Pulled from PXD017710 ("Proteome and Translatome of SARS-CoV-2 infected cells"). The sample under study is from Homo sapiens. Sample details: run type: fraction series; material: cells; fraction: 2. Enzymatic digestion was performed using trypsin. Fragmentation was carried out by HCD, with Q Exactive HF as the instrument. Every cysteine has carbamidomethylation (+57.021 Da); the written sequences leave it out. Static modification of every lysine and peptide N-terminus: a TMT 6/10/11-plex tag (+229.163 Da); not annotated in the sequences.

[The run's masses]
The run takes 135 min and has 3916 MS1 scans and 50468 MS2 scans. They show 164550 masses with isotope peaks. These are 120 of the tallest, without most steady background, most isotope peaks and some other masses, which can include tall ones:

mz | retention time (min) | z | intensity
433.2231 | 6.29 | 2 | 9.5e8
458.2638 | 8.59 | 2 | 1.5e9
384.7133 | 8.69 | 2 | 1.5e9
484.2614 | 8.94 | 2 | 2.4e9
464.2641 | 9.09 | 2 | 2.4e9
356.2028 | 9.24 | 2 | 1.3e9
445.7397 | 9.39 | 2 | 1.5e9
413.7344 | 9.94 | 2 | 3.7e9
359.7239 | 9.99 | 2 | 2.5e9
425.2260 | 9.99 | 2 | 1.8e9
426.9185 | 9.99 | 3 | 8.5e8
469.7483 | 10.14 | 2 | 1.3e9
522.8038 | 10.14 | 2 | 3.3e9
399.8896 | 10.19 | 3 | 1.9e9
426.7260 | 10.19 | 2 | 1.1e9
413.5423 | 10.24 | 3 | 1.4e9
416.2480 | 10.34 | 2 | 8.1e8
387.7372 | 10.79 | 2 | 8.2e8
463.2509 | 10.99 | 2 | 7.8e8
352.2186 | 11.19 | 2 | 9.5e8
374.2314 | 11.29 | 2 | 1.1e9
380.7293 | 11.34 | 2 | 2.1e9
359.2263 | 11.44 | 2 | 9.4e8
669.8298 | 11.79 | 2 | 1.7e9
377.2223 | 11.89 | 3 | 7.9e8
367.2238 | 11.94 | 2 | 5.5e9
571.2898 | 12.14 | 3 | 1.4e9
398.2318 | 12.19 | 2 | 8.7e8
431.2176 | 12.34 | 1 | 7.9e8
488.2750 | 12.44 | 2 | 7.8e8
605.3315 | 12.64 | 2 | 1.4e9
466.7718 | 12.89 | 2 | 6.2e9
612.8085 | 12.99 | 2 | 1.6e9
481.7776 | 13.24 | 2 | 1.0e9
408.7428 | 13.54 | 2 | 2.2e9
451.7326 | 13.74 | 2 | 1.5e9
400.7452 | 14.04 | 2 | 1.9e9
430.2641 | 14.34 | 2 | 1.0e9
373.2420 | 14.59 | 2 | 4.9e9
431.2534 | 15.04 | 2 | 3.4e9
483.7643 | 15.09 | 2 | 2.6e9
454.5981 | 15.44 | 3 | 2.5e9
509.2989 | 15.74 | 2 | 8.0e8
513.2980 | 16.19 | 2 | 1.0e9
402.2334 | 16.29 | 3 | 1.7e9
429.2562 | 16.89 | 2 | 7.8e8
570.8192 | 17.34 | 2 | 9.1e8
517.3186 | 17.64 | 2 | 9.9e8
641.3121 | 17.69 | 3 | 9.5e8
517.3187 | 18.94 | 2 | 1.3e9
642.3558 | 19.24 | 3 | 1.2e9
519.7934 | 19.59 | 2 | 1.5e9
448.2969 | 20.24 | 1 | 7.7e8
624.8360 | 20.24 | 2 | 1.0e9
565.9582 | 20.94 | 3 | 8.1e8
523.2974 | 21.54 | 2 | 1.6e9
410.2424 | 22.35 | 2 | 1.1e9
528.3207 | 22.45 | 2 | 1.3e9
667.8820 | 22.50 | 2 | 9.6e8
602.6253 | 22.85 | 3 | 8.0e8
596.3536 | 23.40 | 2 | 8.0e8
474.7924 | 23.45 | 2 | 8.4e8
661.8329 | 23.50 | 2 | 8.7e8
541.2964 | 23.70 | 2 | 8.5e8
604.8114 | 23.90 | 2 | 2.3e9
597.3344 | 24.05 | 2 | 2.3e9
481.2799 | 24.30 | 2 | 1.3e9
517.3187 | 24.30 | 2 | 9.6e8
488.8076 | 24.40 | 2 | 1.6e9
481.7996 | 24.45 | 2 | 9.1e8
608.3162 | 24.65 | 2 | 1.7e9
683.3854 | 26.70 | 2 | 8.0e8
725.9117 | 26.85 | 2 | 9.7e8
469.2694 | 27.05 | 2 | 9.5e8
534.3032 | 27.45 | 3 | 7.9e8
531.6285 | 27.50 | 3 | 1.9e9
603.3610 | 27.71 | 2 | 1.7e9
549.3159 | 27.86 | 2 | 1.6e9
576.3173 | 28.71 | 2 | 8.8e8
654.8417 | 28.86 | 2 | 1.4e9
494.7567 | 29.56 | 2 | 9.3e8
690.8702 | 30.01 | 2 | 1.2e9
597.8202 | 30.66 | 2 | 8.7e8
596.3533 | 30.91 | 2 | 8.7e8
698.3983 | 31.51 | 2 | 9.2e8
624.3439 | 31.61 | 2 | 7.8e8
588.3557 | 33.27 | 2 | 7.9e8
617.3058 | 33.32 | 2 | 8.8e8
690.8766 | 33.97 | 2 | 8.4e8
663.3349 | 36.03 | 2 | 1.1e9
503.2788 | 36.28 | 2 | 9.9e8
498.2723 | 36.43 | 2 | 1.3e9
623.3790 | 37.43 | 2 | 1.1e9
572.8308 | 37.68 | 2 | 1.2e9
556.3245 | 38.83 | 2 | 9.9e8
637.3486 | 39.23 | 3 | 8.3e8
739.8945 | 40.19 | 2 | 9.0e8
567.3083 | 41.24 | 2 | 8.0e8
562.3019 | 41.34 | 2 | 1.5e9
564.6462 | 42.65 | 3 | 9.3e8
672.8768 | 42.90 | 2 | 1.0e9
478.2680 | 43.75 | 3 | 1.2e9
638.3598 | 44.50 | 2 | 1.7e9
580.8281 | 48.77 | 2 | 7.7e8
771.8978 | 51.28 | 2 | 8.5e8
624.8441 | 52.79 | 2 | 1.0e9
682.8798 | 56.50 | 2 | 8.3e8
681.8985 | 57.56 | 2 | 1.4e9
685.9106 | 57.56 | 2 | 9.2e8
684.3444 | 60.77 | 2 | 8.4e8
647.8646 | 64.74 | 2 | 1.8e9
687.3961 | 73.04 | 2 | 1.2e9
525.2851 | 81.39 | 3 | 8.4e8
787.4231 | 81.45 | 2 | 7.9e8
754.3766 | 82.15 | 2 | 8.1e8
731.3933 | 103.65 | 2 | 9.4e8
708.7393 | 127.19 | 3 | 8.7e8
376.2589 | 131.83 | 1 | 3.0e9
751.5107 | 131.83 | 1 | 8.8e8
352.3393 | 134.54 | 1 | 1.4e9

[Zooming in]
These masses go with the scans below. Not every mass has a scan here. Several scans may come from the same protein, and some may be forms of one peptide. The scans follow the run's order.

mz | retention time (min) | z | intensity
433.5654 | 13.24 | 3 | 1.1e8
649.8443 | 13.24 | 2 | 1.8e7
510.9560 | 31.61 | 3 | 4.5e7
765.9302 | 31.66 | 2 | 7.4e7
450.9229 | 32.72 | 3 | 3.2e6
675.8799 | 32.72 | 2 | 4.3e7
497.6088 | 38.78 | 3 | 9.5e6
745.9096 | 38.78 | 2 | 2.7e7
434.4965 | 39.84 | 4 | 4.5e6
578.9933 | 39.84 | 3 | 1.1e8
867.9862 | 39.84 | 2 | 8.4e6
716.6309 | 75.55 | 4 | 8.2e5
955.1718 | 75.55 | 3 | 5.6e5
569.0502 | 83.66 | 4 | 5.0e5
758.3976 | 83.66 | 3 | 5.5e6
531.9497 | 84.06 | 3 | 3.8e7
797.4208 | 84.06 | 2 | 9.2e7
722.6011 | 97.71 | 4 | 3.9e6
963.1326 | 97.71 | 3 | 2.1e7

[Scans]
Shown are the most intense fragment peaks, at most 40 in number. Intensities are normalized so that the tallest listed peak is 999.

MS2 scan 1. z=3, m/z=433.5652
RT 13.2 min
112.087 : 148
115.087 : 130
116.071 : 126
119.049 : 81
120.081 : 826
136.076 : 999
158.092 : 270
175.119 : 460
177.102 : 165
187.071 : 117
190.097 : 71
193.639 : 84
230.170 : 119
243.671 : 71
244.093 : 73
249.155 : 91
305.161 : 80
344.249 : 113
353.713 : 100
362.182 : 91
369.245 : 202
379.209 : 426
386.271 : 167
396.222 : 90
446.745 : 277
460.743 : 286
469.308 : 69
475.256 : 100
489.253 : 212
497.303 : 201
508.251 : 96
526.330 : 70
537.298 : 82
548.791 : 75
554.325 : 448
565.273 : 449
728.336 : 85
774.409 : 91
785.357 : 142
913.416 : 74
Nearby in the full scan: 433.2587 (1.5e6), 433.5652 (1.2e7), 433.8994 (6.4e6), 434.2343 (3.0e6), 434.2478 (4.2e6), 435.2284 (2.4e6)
Top candidate: RQGYGEGFR (99%)
From: Small COPII coat GTPase SAR1A (SAR1A, Q9NR31) (or a close relative)
Ions assigned: 175.12 -> y_1; 379.21 -> y_3; 508.25 -> y_4; 565.27 -> y_5; 728.34 -> y_6; 785.36 -> y_7; 913.42 -> y_8; 386.27 -> b_1; 193.64 -> b_1²⁺; 396.22 -> b_5²⁺; 460.74 -> b_6²⁺; 489.25 -> b_7²⁺; 158.09 -> y_1-NH3; 305.16 -> y_2-NH3; 362.18 -> y_3-NH3; 497.30 -> b_2-NH3; 249.16 -> b_2-NH3²⁺; 554.33 -> b_3-NH3; 774.41 -> b_5-NH3; 187.07 -> int. GE; 244.09 -> int. GEG; 112.09 -> Imm-R-NH3; 120.08 -> Imm-F; 136.08 -> Imm-Y; 230.17 -> intact tag

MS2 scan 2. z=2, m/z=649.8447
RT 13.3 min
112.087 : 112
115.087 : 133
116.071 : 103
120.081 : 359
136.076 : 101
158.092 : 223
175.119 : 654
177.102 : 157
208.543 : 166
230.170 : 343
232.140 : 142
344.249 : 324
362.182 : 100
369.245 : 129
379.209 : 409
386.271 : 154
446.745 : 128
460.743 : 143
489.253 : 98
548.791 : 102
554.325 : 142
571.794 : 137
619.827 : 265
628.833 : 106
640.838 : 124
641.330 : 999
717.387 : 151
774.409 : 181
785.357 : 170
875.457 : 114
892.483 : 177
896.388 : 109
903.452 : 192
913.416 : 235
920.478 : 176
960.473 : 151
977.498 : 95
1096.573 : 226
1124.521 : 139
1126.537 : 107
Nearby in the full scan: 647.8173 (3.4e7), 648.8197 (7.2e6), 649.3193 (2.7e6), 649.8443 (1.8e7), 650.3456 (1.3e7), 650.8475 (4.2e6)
Same neutral mass as scan 1, at another charge and at about the same time. Shared peaks include scan 1's b_1, b_6²⁺, b_7²⁺, y_1, y_3, y_7 and y_8.
Top candidate: RQGYGEGFR (99%)
From: Small COPII coat GTPase SAR1A (SAR1A, Q9NR31) (or a close relative)
Ions assigned: 175.12 -> y_1; 379.21 -> y_3; 785.36 -> y_7; 913.42 -> y_8; 386.27 -> b_1; 920.48 -> b_6; 460.74 -> b_6²⁺; 977.50 -> b_7; 489.25 -> b_7²⁺; 158.09 -> y_1-NH3; 362.18 -> y_3-NH3; 896.39 -> y_8-NH3; 554.33 -> b_3-NH3; 717.39 -> b_4-NH3; 774.41 -> b_5-NH3; 903.45 -> b_6-NH3; 960.47 -> b_7-NH3; 892.48 -> a_6; 640.84 -> p-H2O²⁺; 641.33 -> p-NH3²⁺; 112.09 -> Imm-R-NH3; 120.08 -> Imm-F; 136.08 -> Imm-Y; 230.17 -> intact tag

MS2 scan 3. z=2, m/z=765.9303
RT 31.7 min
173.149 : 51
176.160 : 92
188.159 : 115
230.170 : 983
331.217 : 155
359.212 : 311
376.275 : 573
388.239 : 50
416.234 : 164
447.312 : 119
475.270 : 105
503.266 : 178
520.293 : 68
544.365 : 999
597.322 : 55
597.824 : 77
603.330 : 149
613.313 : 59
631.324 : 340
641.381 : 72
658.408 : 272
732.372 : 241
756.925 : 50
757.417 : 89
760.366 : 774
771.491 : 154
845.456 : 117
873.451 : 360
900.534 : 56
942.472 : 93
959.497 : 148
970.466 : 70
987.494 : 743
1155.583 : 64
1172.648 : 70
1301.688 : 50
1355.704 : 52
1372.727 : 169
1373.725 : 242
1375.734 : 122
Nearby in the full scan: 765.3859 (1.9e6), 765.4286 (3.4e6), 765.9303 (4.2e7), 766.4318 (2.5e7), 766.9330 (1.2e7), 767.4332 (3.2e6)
Top candidate: EGSQELNPAK (99%)
From: Cadherin-17 (CDH17, Q12864)
Ions assigned: 376.28 -> y_1; 447.31 -> y_2; 544.37 -> y_3; 658.41 -> y_4; 771.49 -> y_5; 900.53 -> y_6; 1172.65 -> y_9; 359.21 -> b_1; 416.23 -> b_2; 503.27 -> b_3; 631.32 -> b_4; 760.37 -> b_5; 873.45 -> b_6; 987.49 -> b_7; 1155.58 -> b_9; 641.38 -> y_4-NH3; 613.31 -> b_4-H2O; 970.47 -> b_7-NH3; 331.22 -> a_1; 388.24 -> a_2; 475.27 -> a_3; 603.33 -> a_4; 732.37 -> a_5; 845.46 -> a_6; 959.50 -> a_7; 756.93 -> p-H2O²⁺; 757.42 -> p-NH3²⁺; 230.17 -> intact tag

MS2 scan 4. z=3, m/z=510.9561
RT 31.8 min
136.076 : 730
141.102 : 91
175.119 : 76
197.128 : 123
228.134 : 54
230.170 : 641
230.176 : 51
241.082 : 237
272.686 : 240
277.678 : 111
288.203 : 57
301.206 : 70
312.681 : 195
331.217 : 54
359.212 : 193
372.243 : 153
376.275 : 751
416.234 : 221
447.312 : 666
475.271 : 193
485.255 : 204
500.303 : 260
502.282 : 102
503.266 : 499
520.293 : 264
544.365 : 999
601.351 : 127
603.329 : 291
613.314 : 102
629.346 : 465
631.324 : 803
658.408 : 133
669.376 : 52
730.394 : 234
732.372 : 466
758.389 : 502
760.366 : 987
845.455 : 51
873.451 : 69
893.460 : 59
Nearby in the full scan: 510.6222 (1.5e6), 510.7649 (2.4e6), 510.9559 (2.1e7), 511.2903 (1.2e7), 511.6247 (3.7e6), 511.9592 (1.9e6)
The same neutral mass as scan 3, in a different charge state and at about the same time. The peaks in common include that scan's b_3, b_4, b_5, b_6, y_1, y_2, y_3 and y_4.
Top candidate: EGSQELNPAK (99%)
From: Cadherin-17 (CDH17, Q12864)
Ions assigned: 376.28 -> y_1; 447.31 -> y_2; 544.37 -> y_3; 272.69 -> y_3²⁺; 658.41 -> y_4; 359.21 -> b_1; 416.23 -> b_2; 503.27 -> b_3; 631.32 -> b_4; 760.37 -> b_5; 873.45 -> b_6; 485.26 -> b_3-H2O; 613.31 -> b_4-H2O; 331.22 -> a_1; 475.27 -> a_3; 603.33 -> a_4; 732.37 -> a_5; 845.46 -> a_6; 228.13 -> int. LN; 230.17 -> intact tag

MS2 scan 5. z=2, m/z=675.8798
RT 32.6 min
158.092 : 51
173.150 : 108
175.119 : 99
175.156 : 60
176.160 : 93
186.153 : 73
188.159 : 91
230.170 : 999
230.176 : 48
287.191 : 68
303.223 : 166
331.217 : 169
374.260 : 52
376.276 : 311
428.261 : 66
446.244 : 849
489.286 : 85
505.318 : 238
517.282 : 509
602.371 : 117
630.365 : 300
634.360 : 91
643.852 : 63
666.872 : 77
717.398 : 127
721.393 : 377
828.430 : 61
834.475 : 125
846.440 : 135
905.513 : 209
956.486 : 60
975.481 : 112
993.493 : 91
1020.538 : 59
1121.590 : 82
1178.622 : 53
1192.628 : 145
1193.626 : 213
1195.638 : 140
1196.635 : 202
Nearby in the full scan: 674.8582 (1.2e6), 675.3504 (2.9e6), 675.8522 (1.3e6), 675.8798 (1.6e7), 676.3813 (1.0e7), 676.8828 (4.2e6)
Top candidate: TDAISEEK (99%)
From: Small COPII coat GTPase SAR1A (SAR1A, Q9NR31)
Ions assigned: 376.28 -> y_1; 505.32 -> y_2; 634.36 -> y_3; 721.39 -> y_4; 834.48 -> y_5; 905.51 -> y_6; 1020.54 -> y_7; 331.22 -> b_1; 446.24 -> b_2; 517.28 -> b_3; 630.37 -> b_4; 717.40 -> b_5; 846.44 -> b_6; 975.48 -> b_7; 828.43 -> b_6-H2O; 303.22 -> a_1; 489.29 -> a_3; 602.37 -> a_4; 666.87 -> p-H2O²⁺; 230.17 -> intact tag

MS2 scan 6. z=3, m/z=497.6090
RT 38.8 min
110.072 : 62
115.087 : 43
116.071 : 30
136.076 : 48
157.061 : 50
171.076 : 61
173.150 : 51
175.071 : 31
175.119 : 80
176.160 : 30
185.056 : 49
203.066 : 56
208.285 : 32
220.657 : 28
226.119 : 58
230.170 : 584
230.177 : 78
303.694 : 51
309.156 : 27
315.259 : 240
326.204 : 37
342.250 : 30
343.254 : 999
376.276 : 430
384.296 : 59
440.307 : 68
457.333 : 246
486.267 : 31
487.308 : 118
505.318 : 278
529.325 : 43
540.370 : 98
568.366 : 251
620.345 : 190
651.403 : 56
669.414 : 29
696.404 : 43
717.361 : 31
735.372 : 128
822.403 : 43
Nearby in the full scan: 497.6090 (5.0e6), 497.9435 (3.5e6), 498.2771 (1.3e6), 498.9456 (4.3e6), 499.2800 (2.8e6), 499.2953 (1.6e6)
Top candidate: LPQTSDDEK (99%)
From: SRA stem-loop-interacting RNA-binding protein, mitochondrial (SLIRP, Q9GZT3)
Ions assigned: 376.28 -> y_1; 505.32 -> y_2; 620.35 -> y_3; 735.37 -> y_4; 822.40 -> y_5; 343.25 -> b_1; 440.31 -> b_2; 568.37 -> b_3; 669.41 -> b_4; 487.31 -> y_2-H2O; 717.36 -> y_4-H2O; 651.40 -> b_4-H2O; 315.26 -> a_1; 540.37 -> a_3; 175.07 -> int. SD-CO; 185.06 -> int. SD-H2O; 203.07 -> int. SD; 226.12 -> int. PQ; 230.17 -> intact tag

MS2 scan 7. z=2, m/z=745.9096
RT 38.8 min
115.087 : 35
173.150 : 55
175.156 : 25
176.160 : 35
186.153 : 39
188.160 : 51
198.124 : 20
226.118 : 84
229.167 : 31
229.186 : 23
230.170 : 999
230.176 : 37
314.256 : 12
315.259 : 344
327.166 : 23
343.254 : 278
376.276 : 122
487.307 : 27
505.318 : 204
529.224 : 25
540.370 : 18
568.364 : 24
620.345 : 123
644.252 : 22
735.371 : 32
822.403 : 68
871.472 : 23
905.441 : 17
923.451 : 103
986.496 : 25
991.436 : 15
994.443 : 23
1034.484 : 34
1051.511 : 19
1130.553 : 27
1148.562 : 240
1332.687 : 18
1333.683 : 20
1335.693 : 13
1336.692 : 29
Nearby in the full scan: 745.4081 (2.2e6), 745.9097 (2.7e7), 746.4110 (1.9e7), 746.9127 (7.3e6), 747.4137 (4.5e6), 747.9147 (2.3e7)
Same neutral mass as scan 6, in a different charge state and at about the same time. Shared peaks include that scan's b_1, b_3, y_1, y_2, y_3, y_4 and y_5.
Top candidate: LPQTSDDEK (99%)
From: SRA stem-loop-interacting RNA-binding protein, mitochondrial (SLIRP, Q9GZT3)
Ions assigned: 376.28 -> y_1; 505.32 -> y_2; 620.35 -> y_3; 735.37 -> y_4; 822.40 -> y_5; 923.45 -> y_6; 1051.51 -> y_7; 1148.56 -> y_8; 343.25 -> b_1; 568.36 -> b_3; 871.47 -> b_6; 986.50 -> b_7; 487.31 -> y_2-H2O; 905.44 -> y_6-H2O; 1034.48 -> y_7-NH3; 1130.55 -> y_8-H2O; 315.26 -> a_1; 540.37 -> a_3; 198.12 -> int. PQ-CO; 226.12 -> int. PQ; 327.17 -> int. PQT; 529.22 -> int. PQTSD; 644.25 -> int. PQTSDD; 230.17 -> intact tag

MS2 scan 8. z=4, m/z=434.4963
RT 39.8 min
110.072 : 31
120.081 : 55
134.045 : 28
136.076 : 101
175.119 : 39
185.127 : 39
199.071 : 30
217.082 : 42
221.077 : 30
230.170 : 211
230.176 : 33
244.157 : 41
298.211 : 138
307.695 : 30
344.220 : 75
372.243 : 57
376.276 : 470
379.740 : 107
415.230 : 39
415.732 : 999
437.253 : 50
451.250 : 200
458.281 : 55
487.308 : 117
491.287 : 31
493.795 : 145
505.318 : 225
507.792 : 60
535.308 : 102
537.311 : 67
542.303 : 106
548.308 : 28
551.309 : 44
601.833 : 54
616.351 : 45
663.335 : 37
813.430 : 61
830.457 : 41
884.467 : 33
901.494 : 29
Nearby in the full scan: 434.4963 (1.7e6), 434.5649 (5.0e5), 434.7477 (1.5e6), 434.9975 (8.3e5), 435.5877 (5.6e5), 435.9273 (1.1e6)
Compared with scan 5, this peptide measures about 384.21 Da heavier. Shared peaks include scan 5's y_1 and y_2. Shifted by that mass: that scan's b_2 to 830.46 (b_5 here), b_3 to 901.49 (b_6 here).
Top candidate: IDRTDAISEEK (99%)
From: Small COPII coat GTPase SAR1A (SAR1A, Q9NR31)
Ions assigned: 376.28 -> y_1; 505.32 -> y_2; 458.28 -> b_2; 307.70 -> b_3²⁺; 830.46 -> b_5; 415.73 -> b_5²⁺; 901.49 -> b_6; 451.25 -> b_6²⁺; 507.79 -> b_7²⁺; 551.31 -> b_8²⁺; 487.31 -> y_2-H2O; 244.16 -> y_2-H2O²⁺; 616.35 -> y_3-H2O; 813.43 -> b_5-NH3; 884.47 -> b_6-NH3; 542.30 -> b_8-H2O²⁺; 185.13 -> int. AI; 199.07 -> int. TD-H2O; 217.08 -> int. TD; 230.17 -> intact tag

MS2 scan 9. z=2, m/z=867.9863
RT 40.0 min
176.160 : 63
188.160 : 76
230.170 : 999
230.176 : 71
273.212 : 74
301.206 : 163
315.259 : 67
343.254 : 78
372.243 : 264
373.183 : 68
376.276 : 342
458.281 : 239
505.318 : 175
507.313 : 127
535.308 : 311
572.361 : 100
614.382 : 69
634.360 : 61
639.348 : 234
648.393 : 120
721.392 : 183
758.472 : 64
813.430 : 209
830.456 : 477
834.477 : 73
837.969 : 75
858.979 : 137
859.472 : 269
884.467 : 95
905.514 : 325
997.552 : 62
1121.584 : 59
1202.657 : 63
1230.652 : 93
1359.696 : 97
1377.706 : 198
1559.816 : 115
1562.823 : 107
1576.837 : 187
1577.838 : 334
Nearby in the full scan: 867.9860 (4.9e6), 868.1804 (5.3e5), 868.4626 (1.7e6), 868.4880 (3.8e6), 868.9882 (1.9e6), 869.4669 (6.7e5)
The same neutral mass as scan 8, at another charge and at about the same time. The peaks in common include scan 8's b_2, b_5, y_1 and y_2.
Top candidate: IDRTDAISEEK (99%)
From: Small COPII coat GTPase SAR1A (SAR1A, Q9NR31)
Ions assigned: 376.28 -> y_1; 505.32 -> y_2; 634.36 -> y_3; 721.39 -> y_4; 834.48 -> y_5; 905.51 -> y_6; 1121.58 -> y_8; 639.35 -> y_9²⁺; 343.25 -> b_1; 458.28 -> b_2; 614.38 -> b_3; 830.46 -> b_5; 1230.65 -> b_9; 1359.70 -> b_10; 813.43 -> b_5-NH3; 884.47 -> b_6-NH3; 997.55 -> b_7-NH3; 315.26 -> a_1; 1202.66 -> a_9; 858.98 -> p-H2O²⁺; 859.47 -> p-NH3²⁺; 373.18 -> int. DRT; 230.17 -> intact tag

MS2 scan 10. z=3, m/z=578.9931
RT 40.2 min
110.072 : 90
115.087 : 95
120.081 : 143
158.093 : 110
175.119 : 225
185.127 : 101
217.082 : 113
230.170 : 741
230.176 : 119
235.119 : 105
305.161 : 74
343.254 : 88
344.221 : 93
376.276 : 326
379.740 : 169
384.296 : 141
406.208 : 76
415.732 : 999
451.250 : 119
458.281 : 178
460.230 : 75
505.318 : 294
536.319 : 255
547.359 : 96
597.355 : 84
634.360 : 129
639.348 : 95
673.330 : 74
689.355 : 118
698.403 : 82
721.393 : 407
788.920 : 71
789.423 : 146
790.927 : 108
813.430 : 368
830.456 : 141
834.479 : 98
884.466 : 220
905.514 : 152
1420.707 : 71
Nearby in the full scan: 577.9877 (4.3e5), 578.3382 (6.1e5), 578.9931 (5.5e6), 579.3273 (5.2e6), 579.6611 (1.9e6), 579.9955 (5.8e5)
Same neutral mass as scan 9, in a different charge state and at about the same time. Recurring here: scan 9's b_5, y_1, y_2, y_3, y_4, y_5, y_6 and y_9²⁺.
Top candidate: IDRTDAISEEK (99%)
From: Small COPII coat GTPase SAR1A (SAR1A, Q9NR31)
Ions assigned: 376.28 -> y_1; 505.32 -> y_2; 634.36 -> y_3; 721.39 -> y_4; 834.48 -> y_5; 905.51 -> y_6; 639.35 -> y_9²⁺; 343.25 -> b_1; 458.28 -> b_2; 830.46 -> b_5; 415.73 -> b_5²⁺; 451.25 -> b_6²⁺; 597.36 -> b_3-NH3; 698.40 -> b_4-NH3; 813.43 -> b_5-NH3; 884.47 -> b_6-NH3; 185.13 -> int. AI; 217.08 -> int. TD; 230.17 -> intact tag

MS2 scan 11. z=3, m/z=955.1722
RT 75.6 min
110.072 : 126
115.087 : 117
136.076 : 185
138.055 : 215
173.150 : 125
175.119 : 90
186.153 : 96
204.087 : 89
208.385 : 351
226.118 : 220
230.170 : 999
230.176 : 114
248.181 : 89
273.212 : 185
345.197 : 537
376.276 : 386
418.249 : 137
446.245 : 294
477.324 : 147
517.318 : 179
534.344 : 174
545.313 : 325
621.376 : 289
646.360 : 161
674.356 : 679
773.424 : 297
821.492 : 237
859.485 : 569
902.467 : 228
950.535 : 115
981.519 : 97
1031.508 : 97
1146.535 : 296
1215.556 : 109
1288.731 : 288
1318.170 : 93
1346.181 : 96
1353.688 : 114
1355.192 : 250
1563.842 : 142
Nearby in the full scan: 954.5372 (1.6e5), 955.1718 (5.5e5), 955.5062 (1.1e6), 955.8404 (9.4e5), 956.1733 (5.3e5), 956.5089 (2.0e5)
Top candidate: DTVEVEEDSVSRPQLESLSGTK (99%)
From: Probable helicase senataxin (SETX, Q7Z333)
Ions assigned: 376.28 -> y_1; 477.32 -> y_2; 534.34 -> y_3; 621.38 -> y_4; 821.49 -> y_6; 950.54 -> y_7; 1288.73 -> y_10; 859.49 -> y_14²⁺; 981.52 -> y_16²⁺; 345.20 -> b_1; 446.25 -> b_2; 545.31 -> b_3; 674.36 -> b_4; 773.42 -> b_5; 902.47 -> b_6; 1031.51 -> b_7; 1146.54 -> b_8; 1215.56 -> b_9-H2O; 418.25 -> a_2; 517.32 -> a_3; 646.36 -> a_4; 226.12 -> int. PQ; 230.17 -> intact tag

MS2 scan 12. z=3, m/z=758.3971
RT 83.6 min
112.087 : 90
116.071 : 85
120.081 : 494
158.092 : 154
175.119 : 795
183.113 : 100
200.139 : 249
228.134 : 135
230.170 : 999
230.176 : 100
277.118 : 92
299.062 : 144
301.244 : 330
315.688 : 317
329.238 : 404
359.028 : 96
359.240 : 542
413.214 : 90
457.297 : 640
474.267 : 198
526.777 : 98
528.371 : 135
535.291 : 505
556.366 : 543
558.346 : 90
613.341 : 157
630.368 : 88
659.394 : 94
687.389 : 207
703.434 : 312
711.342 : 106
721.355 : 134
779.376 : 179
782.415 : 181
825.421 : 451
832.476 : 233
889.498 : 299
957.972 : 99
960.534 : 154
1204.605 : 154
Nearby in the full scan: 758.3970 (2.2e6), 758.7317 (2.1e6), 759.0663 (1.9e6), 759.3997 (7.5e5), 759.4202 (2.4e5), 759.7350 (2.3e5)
Top candidate: VQVFEGAEDNLPDRDALR (99%)
From: Glycerate kinase (GLYCTK, Q8IVS8)
Ions assigned: 175.12 -> y_1; 359.24 -> y_3; 474.27 -> y_4; 630.37 -> y_5; 315.69 -> y_5²⁺; 535.29 -> y_9²⁺; 721.36 -> y_13²⁺; 329.24 -> b_1; 457.30 -> b_2; 556.37 -> b_3; 703.43 -> b_4; 832.48 -> b_5; 889.50 -> b_6; 960.53 -> b_7; 1204.61 -> b_9; 957.97 -> b_15²⁺; 158.09 -> y_1-NH3; 613.34 -> y_5-NH3; 825.42 -> y_7-NH3; 413.21 -> y_7-NH3²⁺; 526.78 -> y_9-NH3²⁺; 301.24 -> a_1; 528.37 -> a_3; 200.14 -> int. QV-CO; 228.13 -> int. QV; 277.12 -> int. FE; 112.09 -> Imm-R-NH3; 120.08 -> Imm-F; 230.17 -> intact tag

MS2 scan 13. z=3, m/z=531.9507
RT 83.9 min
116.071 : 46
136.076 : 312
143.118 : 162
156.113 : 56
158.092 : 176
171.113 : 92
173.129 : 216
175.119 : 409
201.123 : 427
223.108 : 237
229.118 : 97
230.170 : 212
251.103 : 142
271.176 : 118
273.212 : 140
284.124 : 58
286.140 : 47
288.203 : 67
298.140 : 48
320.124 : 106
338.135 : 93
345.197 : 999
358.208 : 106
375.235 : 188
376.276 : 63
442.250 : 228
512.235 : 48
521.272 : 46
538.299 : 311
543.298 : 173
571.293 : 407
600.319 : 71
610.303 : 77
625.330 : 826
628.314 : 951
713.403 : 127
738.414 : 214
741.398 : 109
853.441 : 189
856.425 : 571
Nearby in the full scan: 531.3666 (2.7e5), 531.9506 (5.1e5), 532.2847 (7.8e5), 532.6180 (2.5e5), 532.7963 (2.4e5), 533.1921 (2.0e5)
Top candidate: DPEGLDISYSLR (99%)
From: Cadherin-17 (CDH17, Q12864)
Ions assigned: 175.12 -> y_1; 288.20 -> y_2; 375.24 -> y_3; 538.30 -> y_4; 625.33 -> y_5; 738.41 -> y_6; 853.44 -> y_7; 345.20 -> b_1; 442.25 -> b_2; 571.29 -> b_3; 628.31 -> b_4; 741.40 -> b_5; 856.43 -> b_6; 158.09 -> y_1-NH3; 271.18 -> y_2-NH3; 358.21 -> y_3-NH3; 521.27 -> y_4-NH3; 610.30 -> b_4-H2O; 543.30 -> a_3; 600.32 -> a_4; 713.40 -> a_5; 143.12 -> int. GL-CO; 171.11 -> int. GL; 173.13 -> int. IS-CO; 201.12 -> int. IS; 223.11 -> int. SY-CO; 229.12 -> int. LD; 251.10 -> int. SY; 284.12 -> int. PEG; 286.14 -> int. GLD; 320.12 -> int. SYS-H2O; 338.14 -> int. SYS; 512.24 -> int. PEGLD; 136.08 -> Imm-Y; 230.17 -> intact tag

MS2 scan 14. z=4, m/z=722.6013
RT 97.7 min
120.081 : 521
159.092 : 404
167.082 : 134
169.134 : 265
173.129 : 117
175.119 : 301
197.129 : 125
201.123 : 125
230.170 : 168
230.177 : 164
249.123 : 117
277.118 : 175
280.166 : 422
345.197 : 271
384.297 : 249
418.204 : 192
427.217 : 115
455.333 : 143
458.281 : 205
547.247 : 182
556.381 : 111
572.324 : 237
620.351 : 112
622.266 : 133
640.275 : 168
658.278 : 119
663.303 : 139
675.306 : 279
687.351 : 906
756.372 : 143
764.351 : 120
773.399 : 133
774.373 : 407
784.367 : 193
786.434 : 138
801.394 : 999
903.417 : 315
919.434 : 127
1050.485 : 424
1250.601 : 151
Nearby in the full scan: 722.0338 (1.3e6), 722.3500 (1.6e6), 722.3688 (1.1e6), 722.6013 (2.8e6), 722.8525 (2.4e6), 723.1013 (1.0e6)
Top candidate: DINDNPPTCPSPVTVFEVQENER with an M+1 precursor (99%)
From: Cadherin-17 (CDH17, Q12864)
Ions assigned: 175.12 -> y_1; 418.20 -> y_3; 547.25 -> y_4; 675.31 -> y_5; 774.37 -> y_6; 903.42 -> y_7; 1050.49 -> y_8; 1250.60 -> y_10; 345.20 -> b_1; 458.28 -> b_2; 572.32 -> b_3; 687.35 -> b_4; 801.39 -> b_5; 658.28 -> y_5-NH3; 784.37 -> b_5-NH3; 773.40 -> a_5; 169.13 -> int. PV-CO; 173.13 -> int. VT-CO; 197.13 -> int. PV; 201.12 -> int. VT; 249.12 -> int. FE-CO; 277.12 -> int. FE; 640.28 -> int. PPTCPS; 120.08 -> Imm-F; 230.17 -> intact tag

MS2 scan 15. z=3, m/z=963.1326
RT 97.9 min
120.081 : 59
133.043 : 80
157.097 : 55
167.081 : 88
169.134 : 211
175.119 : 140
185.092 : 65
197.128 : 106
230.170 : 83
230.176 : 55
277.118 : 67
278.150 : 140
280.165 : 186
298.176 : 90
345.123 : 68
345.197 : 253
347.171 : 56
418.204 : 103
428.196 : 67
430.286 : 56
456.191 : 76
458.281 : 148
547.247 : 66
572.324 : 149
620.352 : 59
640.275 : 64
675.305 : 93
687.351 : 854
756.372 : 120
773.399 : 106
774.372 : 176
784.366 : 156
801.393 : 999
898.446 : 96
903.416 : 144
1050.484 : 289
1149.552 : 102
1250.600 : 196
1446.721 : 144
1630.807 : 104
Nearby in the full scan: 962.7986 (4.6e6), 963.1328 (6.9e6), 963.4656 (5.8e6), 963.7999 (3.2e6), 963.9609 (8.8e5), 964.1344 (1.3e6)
Top candidate: DINDNPPTCPSPVTVFEVQENER with an M+1 precursor (99%)
From: Cadherin-17 (CDH17, Q12864)
Ions assigned: 175.12 -> y_1; 418.20 -> y_3; 547.25 -> y_4; 675.31 -> y_5; 774.37 -> y_6; 903.42 -> y_7; 1050.48 -> y_8; 1149.55 -> y_9; 1250.60 -> y_10; 1446.72 -> y_12; 1630.81 -> y_14; 345.20 -> b_1; 458.28 -> b_2; 572.32 -> b_3; 687.35 -> b_4; 801.39 -> b_5; 898.45 -> b_6; 784.37 -> b_5-NH3; 430.29 -> a_2; 773.40 -> a_5; 157.10 -> int. PS-CO; 167.08 -> int. PS-H2O; 169.13 -> int. PV-CO; 185.09 -> int. PS; 197.13 -> int. PV; 277.12 -> int. FE; 280.17 -> int. PVT-H2O; 298.18 -> int. PVT; 345.12 -> int. CPS; 456.19 -> int. PPTC; 640.28 -> int. PPTCPS; 120.08 -> Imm-F; 133.04 -> Imm-C(cam); 230.17 -> intact tag

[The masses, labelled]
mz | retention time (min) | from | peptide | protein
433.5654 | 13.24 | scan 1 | RQGYGEGFR | SAR1A (or a close relative)
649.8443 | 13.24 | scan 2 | RQGYGEGFR | SAR1A (or a close relative)
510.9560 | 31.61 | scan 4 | EGSQELNPAK | CDH17
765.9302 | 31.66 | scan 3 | EGSQELNPAK | CDH17
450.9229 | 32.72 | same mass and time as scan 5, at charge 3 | TDAISEEK | SAR1A
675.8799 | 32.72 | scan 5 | TDAISEEK | SAR1A
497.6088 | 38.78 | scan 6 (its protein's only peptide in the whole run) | LPQTSDDEK | SLIRP (rests on one peptide)
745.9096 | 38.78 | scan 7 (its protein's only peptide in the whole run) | LPQTSDDEK | SLIRP (rests on one peptide)
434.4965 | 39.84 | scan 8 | IDRTDAISEEK | SAR1A
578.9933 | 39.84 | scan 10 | IDRTDAISEEK | SAR1A
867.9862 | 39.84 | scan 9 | IDRTDAISEEK | SAR1A
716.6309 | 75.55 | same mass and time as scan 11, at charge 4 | DTVEVEEDSVSRPQLESLSGTK | SETX
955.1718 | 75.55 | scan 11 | DTVEVEEDSVSRPQLESLSGTK | SETX
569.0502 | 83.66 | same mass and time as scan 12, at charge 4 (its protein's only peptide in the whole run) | VQVFEGAEDNLPDRDALR | GLYCTK (rests on one peptide)
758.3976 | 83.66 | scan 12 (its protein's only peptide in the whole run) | VQVFEGAEDNLPDRDALR | GLYCTK (rests on one peptide)
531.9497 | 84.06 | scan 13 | DPEGLDISYSLR | CDH17
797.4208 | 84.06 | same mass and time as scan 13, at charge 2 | DPEGLDISYSLR | CDH17
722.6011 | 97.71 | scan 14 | DINDNPPTCPSPVTVFEVQENER with an M+1 precursor | CDH17
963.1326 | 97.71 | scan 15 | DINDNPPTCPSPVTVFEVQENER with an M+1 precursor | CDH17

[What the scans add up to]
- Scans 1, 2, 5, 8, 9 and 10: 3 peptides of Small COPII coat GTPase SAR1A (SAR1A, Q9NR31). These scans cover residues 136-146 and 183-191 of its 198 residues. 1 of the peptides could also come from a close relative.
- Scans 3, 4, 13, 14 and 15: 3 peptides of Cadherin-17 (CDH17, Q12864). These scans cover residues 194-203, 332-354 and 592-603 of its 832 residues.